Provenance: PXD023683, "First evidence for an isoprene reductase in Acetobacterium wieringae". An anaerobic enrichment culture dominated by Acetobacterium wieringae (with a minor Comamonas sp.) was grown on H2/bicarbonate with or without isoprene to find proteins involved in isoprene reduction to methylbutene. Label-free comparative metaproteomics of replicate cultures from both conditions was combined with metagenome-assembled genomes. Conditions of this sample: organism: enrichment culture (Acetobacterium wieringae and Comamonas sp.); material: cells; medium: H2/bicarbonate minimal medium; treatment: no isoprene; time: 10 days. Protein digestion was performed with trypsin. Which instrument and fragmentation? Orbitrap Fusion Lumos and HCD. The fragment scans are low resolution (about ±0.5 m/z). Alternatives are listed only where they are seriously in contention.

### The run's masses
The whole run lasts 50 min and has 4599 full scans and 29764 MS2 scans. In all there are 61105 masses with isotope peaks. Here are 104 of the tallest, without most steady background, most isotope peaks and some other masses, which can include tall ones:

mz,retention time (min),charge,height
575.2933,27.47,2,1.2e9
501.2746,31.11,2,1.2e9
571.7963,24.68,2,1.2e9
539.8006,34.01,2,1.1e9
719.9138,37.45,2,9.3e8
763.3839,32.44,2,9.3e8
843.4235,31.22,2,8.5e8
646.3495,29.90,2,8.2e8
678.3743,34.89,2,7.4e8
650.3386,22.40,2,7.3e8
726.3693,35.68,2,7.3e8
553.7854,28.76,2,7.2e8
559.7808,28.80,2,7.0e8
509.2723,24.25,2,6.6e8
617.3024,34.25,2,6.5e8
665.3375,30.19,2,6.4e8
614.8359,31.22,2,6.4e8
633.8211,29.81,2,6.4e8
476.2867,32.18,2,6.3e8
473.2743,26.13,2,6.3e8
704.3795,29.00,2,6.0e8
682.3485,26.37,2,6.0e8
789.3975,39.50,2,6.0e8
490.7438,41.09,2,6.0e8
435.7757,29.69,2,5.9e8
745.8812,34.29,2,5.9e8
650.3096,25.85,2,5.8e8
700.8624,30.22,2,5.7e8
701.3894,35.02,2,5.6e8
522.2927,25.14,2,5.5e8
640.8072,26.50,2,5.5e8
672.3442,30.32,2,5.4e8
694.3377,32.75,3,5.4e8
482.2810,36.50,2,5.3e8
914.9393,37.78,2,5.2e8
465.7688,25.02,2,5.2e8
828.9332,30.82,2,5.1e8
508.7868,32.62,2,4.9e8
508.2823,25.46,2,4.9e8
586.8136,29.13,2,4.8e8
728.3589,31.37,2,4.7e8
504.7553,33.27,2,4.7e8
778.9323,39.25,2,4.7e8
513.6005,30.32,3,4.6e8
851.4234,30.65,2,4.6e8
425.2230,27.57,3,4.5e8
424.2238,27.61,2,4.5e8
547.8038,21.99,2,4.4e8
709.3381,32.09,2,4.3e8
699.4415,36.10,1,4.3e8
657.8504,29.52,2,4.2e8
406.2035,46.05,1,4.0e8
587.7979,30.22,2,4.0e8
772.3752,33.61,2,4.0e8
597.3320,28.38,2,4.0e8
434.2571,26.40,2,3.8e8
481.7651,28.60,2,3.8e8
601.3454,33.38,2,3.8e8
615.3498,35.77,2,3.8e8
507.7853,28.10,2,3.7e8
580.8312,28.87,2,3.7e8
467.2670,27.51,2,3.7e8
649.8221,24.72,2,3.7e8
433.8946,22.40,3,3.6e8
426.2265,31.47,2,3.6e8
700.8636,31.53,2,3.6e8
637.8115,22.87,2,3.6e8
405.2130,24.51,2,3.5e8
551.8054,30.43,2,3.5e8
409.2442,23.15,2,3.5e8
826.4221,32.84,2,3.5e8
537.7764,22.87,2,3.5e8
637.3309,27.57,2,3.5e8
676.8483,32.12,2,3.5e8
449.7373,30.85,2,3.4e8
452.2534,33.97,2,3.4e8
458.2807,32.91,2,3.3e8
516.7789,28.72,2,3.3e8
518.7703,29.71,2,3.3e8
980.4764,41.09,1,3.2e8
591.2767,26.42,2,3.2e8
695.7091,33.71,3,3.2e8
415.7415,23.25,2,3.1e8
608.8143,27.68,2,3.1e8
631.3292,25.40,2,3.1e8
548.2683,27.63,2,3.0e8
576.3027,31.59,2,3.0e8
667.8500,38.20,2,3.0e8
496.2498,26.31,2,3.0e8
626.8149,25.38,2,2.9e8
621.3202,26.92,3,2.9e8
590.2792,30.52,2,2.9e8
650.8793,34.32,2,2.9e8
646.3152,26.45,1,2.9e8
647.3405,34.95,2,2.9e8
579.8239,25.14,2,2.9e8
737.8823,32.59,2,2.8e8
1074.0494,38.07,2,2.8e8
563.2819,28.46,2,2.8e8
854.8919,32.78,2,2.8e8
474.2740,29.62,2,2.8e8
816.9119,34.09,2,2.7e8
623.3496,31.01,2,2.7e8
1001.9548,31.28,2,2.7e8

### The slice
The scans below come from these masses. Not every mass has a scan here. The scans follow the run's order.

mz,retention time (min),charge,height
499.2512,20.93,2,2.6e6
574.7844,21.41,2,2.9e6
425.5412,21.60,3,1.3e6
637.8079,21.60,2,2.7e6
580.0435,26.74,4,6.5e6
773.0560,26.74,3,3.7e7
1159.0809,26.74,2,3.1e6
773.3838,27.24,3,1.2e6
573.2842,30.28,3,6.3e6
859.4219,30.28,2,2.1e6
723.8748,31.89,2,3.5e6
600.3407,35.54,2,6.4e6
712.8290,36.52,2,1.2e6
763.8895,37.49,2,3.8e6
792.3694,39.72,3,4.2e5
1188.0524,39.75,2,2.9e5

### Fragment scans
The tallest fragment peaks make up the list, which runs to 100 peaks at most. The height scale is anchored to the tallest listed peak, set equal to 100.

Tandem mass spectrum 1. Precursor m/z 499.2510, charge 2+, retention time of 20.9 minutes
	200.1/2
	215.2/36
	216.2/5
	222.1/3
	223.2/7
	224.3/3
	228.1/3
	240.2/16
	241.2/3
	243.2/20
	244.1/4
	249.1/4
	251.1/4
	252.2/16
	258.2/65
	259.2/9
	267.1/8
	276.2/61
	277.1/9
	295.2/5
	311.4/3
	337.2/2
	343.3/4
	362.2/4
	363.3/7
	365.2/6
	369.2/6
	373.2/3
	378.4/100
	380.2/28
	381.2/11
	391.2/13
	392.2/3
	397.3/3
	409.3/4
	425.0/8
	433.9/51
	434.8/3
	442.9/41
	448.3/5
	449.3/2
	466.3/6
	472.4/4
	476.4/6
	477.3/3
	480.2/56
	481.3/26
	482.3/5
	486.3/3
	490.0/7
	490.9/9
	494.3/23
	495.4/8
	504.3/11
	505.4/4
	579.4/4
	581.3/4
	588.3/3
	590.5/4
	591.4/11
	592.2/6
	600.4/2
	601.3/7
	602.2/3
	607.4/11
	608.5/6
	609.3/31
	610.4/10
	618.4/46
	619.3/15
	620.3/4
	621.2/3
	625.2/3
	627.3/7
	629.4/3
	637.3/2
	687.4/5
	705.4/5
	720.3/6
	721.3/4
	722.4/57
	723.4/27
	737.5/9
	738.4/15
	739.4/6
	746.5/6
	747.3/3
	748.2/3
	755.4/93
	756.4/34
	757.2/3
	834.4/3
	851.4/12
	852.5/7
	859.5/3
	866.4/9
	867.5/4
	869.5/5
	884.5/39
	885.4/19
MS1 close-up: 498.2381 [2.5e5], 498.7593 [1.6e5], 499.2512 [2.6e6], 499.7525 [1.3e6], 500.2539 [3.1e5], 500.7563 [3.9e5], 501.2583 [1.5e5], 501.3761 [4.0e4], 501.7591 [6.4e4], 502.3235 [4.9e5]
Suggested sequence: IEHNIDEK
Match probability: 0.99
Assigned peaks: a2+ = 215.2, b2+ = 243.2, y2-H2O+ = 258.2, y2+ = 276.2, b3-H2O+ = 362.2, y3-H2O+ = 373.2, y6++ = 378.4, b3+ = 380.2, y3+ = 391.2, y3+ 13C = 392.2, y7++ = 442.9, b4-H2O+ = 476.4, y4-H2O+ = 486.3, b4+ = 494.3, b4+ 13C = 495.4, y4+ = 504.3, y4+ 13C = 505.4, y5-H2O+ = 600.4, y5-NH3+ = 601.3, y5-NH3+ 13C = 602.2, b5+ = 607.4, y5+ = 618.4, y5+ 13C = 619.3, b6-NH3+ = 705.4, b6+ = 722.4, b6+ 13C = 723.4, y6-NH3+ = 738.4, y6-NH3+ 13C = 739.4, y6+ = 755.4, y6+ 13C = 756.4, b7-NH3+ = 834.4, b7+ = 851.4, b7+ 13C = 852.5, y7-H2O+ = 866.4, y7+ = 884.5, y7+ 13C = 885.4

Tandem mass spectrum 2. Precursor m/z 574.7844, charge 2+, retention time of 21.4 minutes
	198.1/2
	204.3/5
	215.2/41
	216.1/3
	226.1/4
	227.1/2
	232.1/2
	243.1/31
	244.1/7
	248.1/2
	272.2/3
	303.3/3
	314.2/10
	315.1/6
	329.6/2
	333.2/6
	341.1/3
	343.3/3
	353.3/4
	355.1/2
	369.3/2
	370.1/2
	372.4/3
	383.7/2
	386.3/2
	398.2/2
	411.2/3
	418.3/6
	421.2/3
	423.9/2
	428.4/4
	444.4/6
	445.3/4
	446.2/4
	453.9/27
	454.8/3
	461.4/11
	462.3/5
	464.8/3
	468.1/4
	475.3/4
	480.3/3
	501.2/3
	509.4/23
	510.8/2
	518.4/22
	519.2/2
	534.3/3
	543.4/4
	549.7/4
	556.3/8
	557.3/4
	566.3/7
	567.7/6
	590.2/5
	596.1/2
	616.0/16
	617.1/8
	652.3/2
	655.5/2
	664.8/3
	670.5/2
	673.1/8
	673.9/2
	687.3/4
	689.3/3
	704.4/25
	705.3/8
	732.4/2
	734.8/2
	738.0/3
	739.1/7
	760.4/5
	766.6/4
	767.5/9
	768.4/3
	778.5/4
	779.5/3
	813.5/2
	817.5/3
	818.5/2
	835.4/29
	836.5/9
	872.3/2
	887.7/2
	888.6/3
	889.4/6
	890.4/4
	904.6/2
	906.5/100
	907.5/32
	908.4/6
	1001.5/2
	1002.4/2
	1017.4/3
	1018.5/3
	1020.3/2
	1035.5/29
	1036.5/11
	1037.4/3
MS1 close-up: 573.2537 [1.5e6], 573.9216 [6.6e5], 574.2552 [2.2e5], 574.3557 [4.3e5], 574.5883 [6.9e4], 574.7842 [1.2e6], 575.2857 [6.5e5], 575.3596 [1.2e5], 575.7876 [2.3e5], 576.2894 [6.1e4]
Suggested sequence: IEAMNEKGEK
Match probability: 0.99
Assigned peaks: a2+ = 215.2, b2+ = 243.1, b3+ = 314.2, y3+ = 333.2, y8++ = 453.9, y4+ = 461.4, y9-H2O++ = 509.4, y9++ = 518.4, y6-NH3+ = 687.3, y6+ = 704.4, y6+ 13C = 705.3, y7-H2O+ = 817.5, y7+ = 835.4, y7+ 13C = 836.5, y8-NH3+ = 889.4, y8-NH3+ 13C = 890.4, y8+ = 906.5, y8+ 13C = 907.5, b9+ = 1002.4, y9-NH3+ = 1018.5, y9+ = 1035.5, y9+ 13C = 1036.5

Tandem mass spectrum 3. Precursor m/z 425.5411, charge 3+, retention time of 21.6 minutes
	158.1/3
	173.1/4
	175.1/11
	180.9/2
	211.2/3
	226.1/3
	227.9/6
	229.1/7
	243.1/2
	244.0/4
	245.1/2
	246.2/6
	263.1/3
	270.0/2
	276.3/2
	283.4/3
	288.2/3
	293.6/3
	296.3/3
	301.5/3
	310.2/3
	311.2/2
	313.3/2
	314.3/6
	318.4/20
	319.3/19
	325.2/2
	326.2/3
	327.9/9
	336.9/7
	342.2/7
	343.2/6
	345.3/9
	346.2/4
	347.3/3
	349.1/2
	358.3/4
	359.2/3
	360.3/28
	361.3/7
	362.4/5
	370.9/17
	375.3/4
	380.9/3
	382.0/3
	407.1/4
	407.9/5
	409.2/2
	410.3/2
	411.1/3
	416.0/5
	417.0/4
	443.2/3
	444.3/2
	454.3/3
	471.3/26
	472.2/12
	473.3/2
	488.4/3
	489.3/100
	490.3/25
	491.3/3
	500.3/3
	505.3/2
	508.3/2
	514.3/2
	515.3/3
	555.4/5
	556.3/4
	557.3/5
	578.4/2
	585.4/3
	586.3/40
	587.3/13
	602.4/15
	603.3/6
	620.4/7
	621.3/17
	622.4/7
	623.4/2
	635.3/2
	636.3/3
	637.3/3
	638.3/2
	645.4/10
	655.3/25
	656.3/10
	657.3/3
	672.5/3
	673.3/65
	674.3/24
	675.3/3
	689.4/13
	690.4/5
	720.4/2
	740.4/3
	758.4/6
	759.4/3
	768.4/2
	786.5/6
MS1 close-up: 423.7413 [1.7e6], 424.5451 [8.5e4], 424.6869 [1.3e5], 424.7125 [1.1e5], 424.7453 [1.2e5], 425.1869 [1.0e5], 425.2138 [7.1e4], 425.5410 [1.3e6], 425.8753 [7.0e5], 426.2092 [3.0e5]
Suggested sequence: ARNEDSIENAR
Match probability: 0.99
Assigned peaks: y1+ = 175.1, y2+ = 246.2, a3+ = 314.3, y6++ = 345.3, y3+ = 360.3, y3+ 13C = 361.3, b4+ = 471.3, y4+ = 489.3, y4+ 13C = 490.3, b5+ = 586.3, b5+ 13C = 587.3, y5+ = 602.4, y5+ 13C = 603.3, b6-H2O+ = 655.3, b6-H2O+ 13C = 656.3, b6+ = 673.3, b6+ 13C = 674.3, y6+ = 689.4, y6+ 13C = 690.4

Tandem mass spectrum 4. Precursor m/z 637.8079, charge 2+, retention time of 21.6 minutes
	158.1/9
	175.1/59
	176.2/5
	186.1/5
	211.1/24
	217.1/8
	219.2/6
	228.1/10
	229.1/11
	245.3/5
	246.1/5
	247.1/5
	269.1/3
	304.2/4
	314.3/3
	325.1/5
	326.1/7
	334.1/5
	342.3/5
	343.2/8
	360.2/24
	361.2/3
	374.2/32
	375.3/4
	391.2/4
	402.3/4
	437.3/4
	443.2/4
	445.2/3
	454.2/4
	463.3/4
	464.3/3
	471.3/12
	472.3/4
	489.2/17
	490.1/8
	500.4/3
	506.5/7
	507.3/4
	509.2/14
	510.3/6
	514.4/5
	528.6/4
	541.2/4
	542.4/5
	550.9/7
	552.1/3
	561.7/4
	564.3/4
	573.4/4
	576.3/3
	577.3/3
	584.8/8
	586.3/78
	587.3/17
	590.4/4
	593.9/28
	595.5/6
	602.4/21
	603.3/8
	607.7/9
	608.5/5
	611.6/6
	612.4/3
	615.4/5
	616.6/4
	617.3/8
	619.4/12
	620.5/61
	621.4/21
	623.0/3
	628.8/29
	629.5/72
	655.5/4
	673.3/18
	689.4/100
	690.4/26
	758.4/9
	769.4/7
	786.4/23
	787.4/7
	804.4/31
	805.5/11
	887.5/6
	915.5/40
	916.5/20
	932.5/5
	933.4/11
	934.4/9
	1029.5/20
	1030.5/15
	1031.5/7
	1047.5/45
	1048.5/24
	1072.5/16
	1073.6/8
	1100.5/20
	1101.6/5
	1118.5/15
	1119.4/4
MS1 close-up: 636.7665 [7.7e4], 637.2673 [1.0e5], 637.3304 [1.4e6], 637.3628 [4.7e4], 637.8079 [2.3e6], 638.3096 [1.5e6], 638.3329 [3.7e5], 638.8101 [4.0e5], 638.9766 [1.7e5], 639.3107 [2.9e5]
Same neutral mass as scan 3, at another charge and at about the same time. The peaks in common include scan 3's b5+, b6+, y1+, y2+, y3+, y4+, y5+ and y6+.
Suggested sequence: ARNEDSIENAR
Match probability: 0.99
Assigned peaks: y1-NH3+ = 158.1, y1+ = 175.1, b2-NH3+ = 211.1, b2+ = 228.1, y2-NH3+ = 229.1, y2+ = 246.1, a3+ = 314.3, y3+ = 360.2, y3+ 13C = 361.2, b4-NH3+ = 454.2, b4+ = 471.3, y4+ = 489.2, b5+ = 586.3, b5+ 13C = 587.3, y5+ = 602.4, y5+ 13C = 603.3, p-H2O++ = 628.8, b6+ = 673.3, y6+ = 689.4, y6+ 13C = 690.4, a7+ = 758.4, b7-NH3+ = 769.4, b7+ = 786.4, y7+ = 804.4, y7+ 13C = 805.5, a8+ = 887.5, b8+ = 915.5, y8+ = 933.4, b9+ = 1029.5, y9+ = 1047.5, y9+ 13C = 1048.5, b10+ = 1100.5, b10+ 13C = 1101.6

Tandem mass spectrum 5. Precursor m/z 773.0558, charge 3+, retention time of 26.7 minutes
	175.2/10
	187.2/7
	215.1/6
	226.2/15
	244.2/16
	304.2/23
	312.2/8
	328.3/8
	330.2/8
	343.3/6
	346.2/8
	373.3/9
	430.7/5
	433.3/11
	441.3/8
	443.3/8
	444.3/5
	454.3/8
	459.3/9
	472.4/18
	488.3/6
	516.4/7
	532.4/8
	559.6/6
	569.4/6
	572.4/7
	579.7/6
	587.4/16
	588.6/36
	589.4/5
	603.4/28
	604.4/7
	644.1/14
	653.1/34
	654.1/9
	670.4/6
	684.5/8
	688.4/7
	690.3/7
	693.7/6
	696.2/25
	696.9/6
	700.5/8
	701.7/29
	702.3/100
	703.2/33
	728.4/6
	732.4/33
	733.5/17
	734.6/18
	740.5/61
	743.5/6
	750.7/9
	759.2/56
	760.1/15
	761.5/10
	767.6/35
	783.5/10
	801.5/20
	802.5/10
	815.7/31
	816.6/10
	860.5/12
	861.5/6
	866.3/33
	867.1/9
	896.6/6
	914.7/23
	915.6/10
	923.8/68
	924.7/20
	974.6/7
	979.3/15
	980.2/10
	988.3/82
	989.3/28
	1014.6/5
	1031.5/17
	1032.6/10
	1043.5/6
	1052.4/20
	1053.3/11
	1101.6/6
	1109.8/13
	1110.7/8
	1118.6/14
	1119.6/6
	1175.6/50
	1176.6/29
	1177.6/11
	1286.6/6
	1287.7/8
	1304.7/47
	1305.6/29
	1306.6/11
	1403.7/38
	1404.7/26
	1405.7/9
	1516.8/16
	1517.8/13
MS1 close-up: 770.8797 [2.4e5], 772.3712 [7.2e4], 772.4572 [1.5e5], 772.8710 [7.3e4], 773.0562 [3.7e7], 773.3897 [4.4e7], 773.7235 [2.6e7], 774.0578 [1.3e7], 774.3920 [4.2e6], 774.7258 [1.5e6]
Suggested sequence: VDKEDTIIVEGSGNKEAVEER
Match probability: 0.99
Assigned peaks: y1+ = 175.2, a2+ = 187.2, b2+ = 215.1, y2+ = 304.2, b3+ = 343.3, y3+ = 433.3, b4-H2O+ = 454.3, b4+ = 472.4, y9++ = 516.4, y4+ = 532.4, b5-H2O+ = 569.4, b5+ = 587.4, y11++ = 588.6, y5+ = 603.4, y5+ 13C = 604.4, b12++ or y12-H2O++ = 644.1, y12++ = 653.1, b6-H2O+ = 670.4, b6+ = 688.4, y13++ = 702.3, y6+ = 732.4, y6+ 13C = 733.5, y20+++ = 740.5, y14++ = 759.2, b7-H2O+ = 783.5, b7+ = 801.5, b7+ 13C = 802.5, y15++ = 815.7, y7+ = 860.5, y7+ 13C = 861.5, y16++ = 866.3, b8-H2O+ = 896.6, b8+ or y17-H2O++ = 914.7, y17++ = 923.8, y8+ = 974.6, y18++ = 988.3, y9-NH3+ = 1014.6, y9+ = 1031.5, y9+ 13C = 1032.6, y19++ = 1052.4, y20++ = 1109.8, y10+ = 1118.6, y10+ 13C = 1119.6, y11+ = 1175.6, y11+ 13C = 1176.6, y12-NH3+ = 1287.7, y12+ = 1304.7, y12+ 13C = 1305.6, y13+ = 1403.7, y13+ 13C = 1404.7, y14+ = 1516.8, y14+ 13C = 1517.8

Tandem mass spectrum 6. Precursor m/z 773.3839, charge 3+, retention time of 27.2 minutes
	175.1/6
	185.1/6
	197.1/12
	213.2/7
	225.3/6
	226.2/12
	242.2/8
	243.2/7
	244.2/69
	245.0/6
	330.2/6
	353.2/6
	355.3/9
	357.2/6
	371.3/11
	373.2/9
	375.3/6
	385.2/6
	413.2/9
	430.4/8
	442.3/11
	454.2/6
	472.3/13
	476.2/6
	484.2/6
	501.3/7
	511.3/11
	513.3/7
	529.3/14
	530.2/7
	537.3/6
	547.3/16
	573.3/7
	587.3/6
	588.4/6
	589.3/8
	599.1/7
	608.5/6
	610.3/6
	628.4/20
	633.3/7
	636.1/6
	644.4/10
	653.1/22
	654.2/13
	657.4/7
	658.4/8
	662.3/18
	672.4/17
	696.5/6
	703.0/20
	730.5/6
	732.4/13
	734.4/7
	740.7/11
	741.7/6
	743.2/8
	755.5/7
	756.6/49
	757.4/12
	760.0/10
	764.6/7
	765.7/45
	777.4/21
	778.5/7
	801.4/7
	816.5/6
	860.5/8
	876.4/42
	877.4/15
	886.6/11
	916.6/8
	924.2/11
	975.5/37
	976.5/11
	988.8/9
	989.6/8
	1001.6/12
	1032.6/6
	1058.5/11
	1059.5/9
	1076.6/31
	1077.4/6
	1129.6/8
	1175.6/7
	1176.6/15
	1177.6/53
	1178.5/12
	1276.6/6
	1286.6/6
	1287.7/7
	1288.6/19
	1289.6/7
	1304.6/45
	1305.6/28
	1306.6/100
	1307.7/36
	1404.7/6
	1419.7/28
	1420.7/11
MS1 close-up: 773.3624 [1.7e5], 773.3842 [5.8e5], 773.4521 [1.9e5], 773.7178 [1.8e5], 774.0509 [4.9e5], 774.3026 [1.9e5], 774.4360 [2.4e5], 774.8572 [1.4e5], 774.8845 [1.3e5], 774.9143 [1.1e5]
Compared with scan 5, this peptide measures about 0.98 Da heavier. Shared peaks include scan 5's b5+, b7+, y1+, y6+, y7+, y17++, y18++ and y20+++.
Suggested sequence: VDKEDTIIVEGSGN[Deamidated]KEAVEER
Match probability: 0.98
Assigned peaks: y1+ = 175.1, b2-H2O+ = 197.1, b4-H2O+ = 454.2, b4+ = 472.3, b5+ = 587.3, y11++ = 589.3, b13++ = 672.4, y13++ = 703.0, y6+ = 732.4, y20+++ = 740.7, b7+ = 801.4, y7+ = 860.5, a8+ = 886.6, y17++ = 924.2, y8+ = 975.5, y8+ 13C = 976.5, y18++ = 988.8, y9+ = 1032.6, y11+ = 1176.6, b12+ = 1286.6, y12-NH3+ = 1288.6, y12-NH3+ 13C = 1289.6, y13+ = 1404.7

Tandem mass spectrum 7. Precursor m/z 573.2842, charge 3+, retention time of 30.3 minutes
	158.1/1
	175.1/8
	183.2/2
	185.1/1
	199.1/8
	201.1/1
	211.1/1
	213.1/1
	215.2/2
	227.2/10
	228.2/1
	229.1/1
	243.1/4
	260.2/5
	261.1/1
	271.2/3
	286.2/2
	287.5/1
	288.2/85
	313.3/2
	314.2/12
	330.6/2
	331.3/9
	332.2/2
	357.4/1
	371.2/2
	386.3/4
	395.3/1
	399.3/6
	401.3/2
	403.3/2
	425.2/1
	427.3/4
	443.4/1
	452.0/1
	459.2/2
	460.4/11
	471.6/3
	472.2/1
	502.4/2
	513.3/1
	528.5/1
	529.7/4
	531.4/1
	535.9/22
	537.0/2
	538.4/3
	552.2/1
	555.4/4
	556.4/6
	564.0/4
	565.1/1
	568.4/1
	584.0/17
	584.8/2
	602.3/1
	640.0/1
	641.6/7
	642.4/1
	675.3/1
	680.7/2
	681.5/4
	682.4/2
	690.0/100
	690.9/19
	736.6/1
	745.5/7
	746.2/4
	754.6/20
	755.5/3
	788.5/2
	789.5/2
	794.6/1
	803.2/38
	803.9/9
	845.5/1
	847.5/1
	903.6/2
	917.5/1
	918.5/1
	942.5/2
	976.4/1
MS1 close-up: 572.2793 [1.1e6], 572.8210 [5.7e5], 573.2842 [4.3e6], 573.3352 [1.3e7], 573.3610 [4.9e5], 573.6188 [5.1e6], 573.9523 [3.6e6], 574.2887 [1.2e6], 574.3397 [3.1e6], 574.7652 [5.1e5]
Suggested sequence: IPEPDYTIEEAERR
Match probability: 0.99
Assigned peaks: y1+ = 175.1, y2-NH3+ = 314.2, y2+ = 331.3, y3+ or y11+++ = 460.4, y8++ = 502.4, y13+++ = 535.9, y9++ = 584.0, y10++ = 641.6, y11++ = 690.0, y12-H2O++ = 745.5, y12++ = 754.6, y13++ = 803.2

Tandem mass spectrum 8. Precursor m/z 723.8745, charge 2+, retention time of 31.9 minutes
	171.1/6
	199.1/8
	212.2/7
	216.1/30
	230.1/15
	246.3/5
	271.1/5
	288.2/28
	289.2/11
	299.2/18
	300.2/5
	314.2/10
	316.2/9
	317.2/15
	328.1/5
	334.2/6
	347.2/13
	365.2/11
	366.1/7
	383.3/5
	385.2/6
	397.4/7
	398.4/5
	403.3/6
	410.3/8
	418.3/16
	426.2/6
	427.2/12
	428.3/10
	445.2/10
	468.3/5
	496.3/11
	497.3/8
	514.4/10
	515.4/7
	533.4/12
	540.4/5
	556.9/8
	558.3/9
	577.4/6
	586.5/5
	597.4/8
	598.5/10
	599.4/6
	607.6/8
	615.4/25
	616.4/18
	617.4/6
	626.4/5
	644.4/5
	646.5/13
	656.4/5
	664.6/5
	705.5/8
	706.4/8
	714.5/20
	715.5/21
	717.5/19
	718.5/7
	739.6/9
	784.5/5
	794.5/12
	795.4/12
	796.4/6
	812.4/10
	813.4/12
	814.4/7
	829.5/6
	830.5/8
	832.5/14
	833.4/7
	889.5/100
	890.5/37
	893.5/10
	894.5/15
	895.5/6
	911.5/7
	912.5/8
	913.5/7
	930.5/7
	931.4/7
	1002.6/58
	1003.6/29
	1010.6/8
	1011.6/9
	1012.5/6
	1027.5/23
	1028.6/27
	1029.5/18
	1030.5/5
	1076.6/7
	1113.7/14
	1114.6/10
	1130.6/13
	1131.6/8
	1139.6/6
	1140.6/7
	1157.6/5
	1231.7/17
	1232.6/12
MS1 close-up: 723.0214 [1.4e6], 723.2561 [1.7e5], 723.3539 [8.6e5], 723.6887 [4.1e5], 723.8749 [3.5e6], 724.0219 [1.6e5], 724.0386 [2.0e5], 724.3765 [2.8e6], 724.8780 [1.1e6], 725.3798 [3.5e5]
Suggested sequence: TNTQLGDALDATVK
Match probability: 0.99
Assigned peaks: b2-NH3+ = 199.1, b2+ = 216.1, y2+ = 246.3, b3-H2O+ = 299.2, b3+ = 317.2, y3+ = 347.2, y4+ = 418.3, b4-H2O+ = 427.2, b4+ = 445.2, y5+ = 533.4, b5-H2O+ = 540.4, b5+ = 558.3, b6-H2O+ = 597.4, b6+ = 615.4, y6+ = 646.5, y7+ = 717.5, y7+ 13C = 718.5, y8+ = 832.5, y8+ 13C = 833.4, y9+ = 889.5, y9+ 13C = 890.5, y10+ = 1002.6, y10+ 13C = 1003.6, b10-H2O+ = 1011.6, y11-NH3+ = 1113.7, y11-NH3+ 13C = 1114.6, y11+ = 1130.6, y11+ 13C = 1131.6, y12+ = 1231.7, y12+ 13C = 1232.6

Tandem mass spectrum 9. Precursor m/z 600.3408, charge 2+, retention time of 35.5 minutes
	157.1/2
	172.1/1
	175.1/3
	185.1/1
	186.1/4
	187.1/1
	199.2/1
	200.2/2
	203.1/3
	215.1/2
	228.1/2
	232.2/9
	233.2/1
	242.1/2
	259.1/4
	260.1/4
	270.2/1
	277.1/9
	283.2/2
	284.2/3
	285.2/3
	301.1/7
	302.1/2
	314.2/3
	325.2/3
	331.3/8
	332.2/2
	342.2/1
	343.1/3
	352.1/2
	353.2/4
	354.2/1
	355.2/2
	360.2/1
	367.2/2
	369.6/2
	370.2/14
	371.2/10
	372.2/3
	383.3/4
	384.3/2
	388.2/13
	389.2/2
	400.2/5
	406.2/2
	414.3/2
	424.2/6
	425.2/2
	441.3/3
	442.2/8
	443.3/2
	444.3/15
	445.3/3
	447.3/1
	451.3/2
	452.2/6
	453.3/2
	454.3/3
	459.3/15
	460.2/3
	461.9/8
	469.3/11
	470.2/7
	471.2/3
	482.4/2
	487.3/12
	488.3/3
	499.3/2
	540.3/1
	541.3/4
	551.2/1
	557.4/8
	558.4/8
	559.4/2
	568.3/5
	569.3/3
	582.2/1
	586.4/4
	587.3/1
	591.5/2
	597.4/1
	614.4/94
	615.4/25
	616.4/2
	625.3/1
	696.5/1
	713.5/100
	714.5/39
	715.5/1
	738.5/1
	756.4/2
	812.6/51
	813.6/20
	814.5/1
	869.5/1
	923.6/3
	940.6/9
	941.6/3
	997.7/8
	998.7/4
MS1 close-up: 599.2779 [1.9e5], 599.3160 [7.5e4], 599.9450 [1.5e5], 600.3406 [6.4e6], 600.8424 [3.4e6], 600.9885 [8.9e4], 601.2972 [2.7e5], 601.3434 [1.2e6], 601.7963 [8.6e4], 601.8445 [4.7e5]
Suggested sequence: AVAEDAGVALKR
Match probability: 0.50
Assigned peaks: y1+ = 175.1, b4-H2O+ = 353.2, b4-H2O+ 13C = 354.2, y4-H2O+ or b5-NH3+ = 469.3, y4+ = 487.3, y4+ 13C = 488.3, b6+ = 557.4, b7+ = 614.4, b7+ 13C = 615.4, b8+ = 713.5, y8-NH3+ = 812.6, y8-NH3+ 13C = 813.6, y9-H2O+ = 940.6, a11+ = 997.7

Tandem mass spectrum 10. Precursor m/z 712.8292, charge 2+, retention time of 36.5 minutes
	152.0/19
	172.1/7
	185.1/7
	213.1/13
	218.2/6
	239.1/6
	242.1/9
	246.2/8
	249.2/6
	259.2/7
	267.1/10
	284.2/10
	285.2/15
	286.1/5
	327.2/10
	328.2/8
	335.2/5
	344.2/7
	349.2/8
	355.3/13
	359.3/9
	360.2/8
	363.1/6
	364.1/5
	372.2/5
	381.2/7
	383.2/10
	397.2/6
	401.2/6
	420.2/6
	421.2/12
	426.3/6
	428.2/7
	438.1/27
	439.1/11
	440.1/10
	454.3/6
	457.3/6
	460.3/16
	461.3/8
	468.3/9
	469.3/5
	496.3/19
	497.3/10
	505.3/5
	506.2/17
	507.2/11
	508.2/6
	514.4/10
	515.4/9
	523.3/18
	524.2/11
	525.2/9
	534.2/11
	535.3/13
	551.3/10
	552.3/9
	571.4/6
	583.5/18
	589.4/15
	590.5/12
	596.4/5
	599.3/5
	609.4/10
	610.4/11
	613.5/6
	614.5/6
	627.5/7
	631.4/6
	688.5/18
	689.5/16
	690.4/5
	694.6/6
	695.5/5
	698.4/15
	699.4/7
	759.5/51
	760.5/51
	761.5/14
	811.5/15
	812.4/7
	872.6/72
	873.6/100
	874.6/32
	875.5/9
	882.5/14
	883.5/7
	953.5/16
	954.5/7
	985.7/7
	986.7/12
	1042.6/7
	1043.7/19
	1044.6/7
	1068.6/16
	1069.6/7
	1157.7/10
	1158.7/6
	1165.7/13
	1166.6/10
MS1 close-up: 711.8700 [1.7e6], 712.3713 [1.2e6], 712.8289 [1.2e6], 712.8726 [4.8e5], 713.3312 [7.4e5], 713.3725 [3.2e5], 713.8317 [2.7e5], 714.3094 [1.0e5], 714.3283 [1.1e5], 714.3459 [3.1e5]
Suggested sequence: GSDPDAALYWMAK
Match probability: 0.99
Assigned peaks: y2+ = 218.2, b3-H2O+ = 242.1, y3+ = 349.2, b5-H2O+ = 454.3, y4+ = 535.3, y10++ = 583.5, b7-H2O+ = 596.4, y5+ = 698.4, y6+ = 811.5, y6+ 13C = 812.4, y7+ = 882.5, y7+ 13C = 883.5, y8+ = 953.5, y8+ 13C = 954.5, y9+ = 1068.6, y9+ 13C = 1069.6, y10+ = 1165.7, y10+ 13C = 1166.6

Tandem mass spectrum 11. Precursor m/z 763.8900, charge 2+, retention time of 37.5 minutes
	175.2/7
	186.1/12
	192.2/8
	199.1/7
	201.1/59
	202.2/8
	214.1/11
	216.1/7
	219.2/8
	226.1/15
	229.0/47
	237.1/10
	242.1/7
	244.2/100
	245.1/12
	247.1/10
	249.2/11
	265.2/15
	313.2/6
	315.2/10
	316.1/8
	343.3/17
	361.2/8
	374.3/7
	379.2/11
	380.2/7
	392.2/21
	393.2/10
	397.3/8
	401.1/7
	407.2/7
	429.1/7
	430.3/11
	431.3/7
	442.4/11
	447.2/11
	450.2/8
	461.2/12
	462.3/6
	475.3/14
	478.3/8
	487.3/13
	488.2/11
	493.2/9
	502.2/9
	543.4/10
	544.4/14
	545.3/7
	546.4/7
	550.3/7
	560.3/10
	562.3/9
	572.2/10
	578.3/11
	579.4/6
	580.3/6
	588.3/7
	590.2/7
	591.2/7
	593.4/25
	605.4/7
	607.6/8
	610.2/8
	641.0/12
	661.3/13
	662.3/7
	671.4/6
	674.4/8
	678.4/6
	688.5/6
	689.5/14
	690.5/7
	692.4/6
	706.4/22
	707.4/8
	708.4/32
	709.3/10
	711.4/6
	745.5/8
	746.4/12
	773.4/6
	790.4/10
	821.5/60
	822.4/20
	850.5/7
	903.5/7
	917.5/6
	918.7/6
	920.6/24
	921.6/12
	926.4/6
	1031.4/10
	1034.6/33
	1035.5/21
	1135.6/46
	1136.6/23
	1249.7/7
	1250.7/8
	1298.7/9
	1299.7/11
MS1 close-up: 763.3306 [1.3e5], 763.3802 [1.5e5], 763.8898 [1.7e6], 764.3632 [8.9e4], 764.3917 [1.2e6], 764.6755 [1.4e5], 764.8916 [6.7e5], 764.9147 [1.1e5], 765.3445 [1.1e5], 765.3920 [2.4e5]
Suggested sequence: DLYTNVIDYSVPK
Match probability: 0.99
Assigned peaks: a2+ = 201.1, y2-H2O+ = 226.1, b2+ = 229.0, y2+ = 244.2, y3+ = 343.3, b3-H2O+ = 374.3, b3+ = 392.2, y4+ = 430.3, b4-H2O+ = 475.3, b4+ = 493.2, b5-NH3+ = 590.2, y5+ = 593.4, a6+ = 678.4, b6-H2O+ = 688.5, b6+ = 706.4, b6+ 13C = 707.4, y6+ = 708.4, y6+ 13C = 709.3, y7+ = 821.5, y7+ 13C = 822.4, y8-NH3+ = 903.5, b8-NH3+ = 917.5, y8+ = 920.6, y8+ 13C = 921.6, y9+ = 1034.6, y9+ 13C = 1035.5, y10+ = 1135.6, y10+ 13C = 1136.6, y11+ = 1298.7

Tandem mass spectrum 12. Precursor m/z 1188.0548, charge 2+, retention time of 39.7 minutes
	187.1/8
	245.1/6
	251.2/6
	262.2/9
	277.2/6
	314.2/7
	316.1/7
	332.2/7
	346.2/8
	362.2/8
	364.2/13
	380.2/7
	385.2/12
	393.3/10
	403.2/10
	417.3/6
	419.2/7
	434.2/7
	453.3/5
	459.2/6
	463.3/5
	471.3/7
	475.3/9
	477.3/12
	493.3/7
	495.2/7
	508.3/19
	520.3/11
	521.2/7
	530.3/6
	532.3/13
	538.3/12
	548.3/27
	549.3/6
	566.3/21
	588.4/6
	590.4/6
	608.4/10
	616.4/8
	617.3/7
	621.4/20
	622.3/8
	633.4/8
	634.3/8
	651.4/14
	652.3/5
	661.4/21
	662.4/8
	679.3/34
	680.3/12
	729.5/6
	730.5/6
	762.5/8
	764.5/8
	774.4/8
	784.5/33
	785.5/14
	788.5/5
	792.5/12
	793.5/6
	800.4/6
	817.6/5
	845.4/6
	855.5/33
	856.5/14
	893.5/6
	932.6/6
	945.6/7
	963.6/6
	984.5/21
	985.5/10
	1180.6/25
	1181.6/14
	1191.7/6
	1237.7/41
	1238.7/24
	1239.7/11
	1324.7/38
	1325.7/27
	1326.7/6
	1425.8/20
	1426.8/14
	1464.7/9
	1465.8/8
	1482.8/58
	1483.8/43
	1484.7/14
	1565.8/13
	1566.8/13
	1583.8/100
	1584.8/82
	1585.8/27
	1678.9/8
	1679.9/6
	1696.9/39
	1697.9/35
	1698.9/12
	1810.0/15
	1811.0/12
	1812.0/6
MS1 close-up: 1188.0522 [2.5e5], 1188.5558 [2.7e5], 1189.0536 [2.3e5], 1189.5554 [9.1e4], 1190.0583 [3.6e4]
Suggested sequence: ADESYLITGTSGPVEAYLDMDK
Match probability: 0.99
Assigned peaks: b2+ = 187.1, y2+ = 262.2, b3+ = 316.1, b4-H2O+ = 385.2, y3+ = 393.3, b4+ = 403.2, y4+ = 508.3, a5+ = 538.3, b5-H2O+ = 548.3, b5+ = 566.3, y5+ = 621.4, y5+ 13C = 622.3, a6+ = 651.4, b6-H2O+ = 661.4, b6+ = 679.3, b6+ 13C = 680.3, a7+ = 764.5, b7-H2O+ = 774.4, y6+ = 784.5, y6+ 13C = 785.5, b7+ = 792.5, b7+ 13C = 793.5, y7+ = 855.5, y7+ 13C = 856.5, b8+ = 893.5, b9-H2O+ = 932.6, y8+ = 984.5, y8+ 13C = 985.5, y10+ = 1180.6, y10+ 13C = 1181.6, y11+ = 1237.7, y11+ 13C = 1238.7, y12+ = 1324.7, y12+ 13C = 1325.7, y13+ = 1425.8, y13+ 13C = 1426.8, y14-H2O+ = 1464.7, y14+ = 1482.8, y14+ 13C = 1483.8, y15-H2O+ = 1565.8, y15+ = 1583.8, y15+ 13C = 1584.8, y16-H2O+ = 1678.9, y16+ = 1696.9, y16+ 13C = 1697.9, y17+ = 1810.0, y17+ 13C = 1811.0

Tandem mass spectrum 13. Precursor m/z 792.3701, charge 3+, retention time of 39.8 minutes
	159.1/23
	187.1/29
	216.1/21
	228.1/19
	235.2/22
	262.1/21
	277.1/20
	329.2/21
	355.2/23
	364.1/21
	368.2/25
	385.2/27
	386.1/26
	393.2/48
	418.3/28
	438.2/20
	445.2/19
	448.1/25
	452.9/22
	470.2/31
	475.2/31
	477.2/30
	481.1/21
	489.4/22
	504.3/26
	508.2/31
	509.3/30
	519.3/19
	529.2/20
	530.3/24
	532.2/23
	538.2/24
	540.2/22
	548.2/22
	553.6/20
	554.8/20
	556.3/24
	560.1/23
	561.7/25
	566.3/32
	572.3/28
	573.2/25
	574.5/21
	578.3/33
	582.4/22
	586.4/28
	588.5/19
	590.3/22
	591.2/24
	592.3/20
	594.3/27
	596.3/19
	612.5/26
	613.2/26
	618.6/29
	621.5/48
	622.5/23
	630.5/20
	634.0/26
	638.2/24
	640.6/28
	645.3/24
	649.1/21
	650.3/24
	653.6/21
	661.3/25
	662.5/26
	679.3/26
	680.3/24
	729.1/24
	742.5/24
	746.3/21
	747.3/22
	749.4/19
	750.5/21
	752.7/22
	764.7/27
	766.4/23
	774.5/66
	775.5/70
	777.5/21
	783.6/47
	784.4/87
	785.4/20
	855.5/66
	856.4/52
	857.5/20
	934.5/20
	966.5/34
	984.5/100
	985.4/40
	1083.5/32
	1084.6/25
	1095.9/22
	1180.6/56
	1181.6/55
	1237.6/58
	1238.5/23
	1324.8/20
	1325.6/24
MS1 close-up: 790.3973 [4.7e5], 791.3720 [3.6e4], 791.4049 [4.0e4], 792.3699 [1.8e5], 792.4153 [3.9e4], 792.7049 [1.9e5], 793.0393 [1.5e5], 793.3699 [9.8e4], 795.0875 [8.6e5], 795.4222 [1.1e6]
The same neutral mass as scan 12, at another charge and at about the same time. Recurring here: that scan's y3+, y4+, y5+, y6+, y7+, y8+, y10+ and y11+.
Suggested sequence: ADESYLITGTSGPVEAYLDMDK
Match probability: 0.99
Assigned peaks: b2+ = 187.1, y2+ = 262.1, b4-H2O+ = 385.2, y3+ = 393.2, y4+ = 508.2, a5+ = 538.2, b5-H2O+ = 548.2, b5+ = 566.3, y5+ = 621.5, y5+ 13C = 622.5, b6+ = 679.3, y6-H2O+ = 766.4, y6+ = 784.4, y6+ 13C = 785.4, y7+ = 855.5, b18++ = 934.5, y8+ = 984.5, y8+ 13C = 985.4, y9+ = 1083.5, y9+ 13C = 1084.6, y10+ = 1180.6, y11+ = 1237.6, y11+ 13C = 1238.5

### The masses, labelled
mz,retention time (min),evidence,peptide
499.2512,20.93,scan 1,IEHNIDEK
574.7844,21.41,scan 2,IEAMNEKGEK
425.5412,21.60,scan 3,ARNEDSIENAR
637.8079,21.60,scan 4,ARNEDSIENAR
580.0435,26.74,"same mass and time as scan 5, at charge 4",VDKEDTIIVEGSGNKEAVEER
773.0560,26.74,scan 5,VDKEDTIIVEGSGNKEAVEER
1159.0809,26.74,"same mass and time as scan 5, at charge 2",VDKEDTIIVEGSGNKEAVEER
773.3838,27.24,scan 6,VDKEDTIIVEGSGN[Deamidated]KEAVEER
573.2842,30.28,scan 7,IPEPDYTIEEAERR
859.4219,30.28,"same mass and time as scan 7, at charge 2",IPEPDYTIEEAERR
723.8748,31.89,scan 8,TNTQLGDALDATVK
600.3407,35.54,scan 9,AVAEDAGVALKR (uncertain)
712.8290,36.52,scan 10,GSDPDAALYWMAK
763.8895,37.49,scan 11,DLYTNVIDYSVPK
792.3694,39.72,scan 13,ADESYLITGTSGPVEAYLDMDK
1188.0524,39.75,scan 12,ADESYLITGTSGPVEAYLDMDK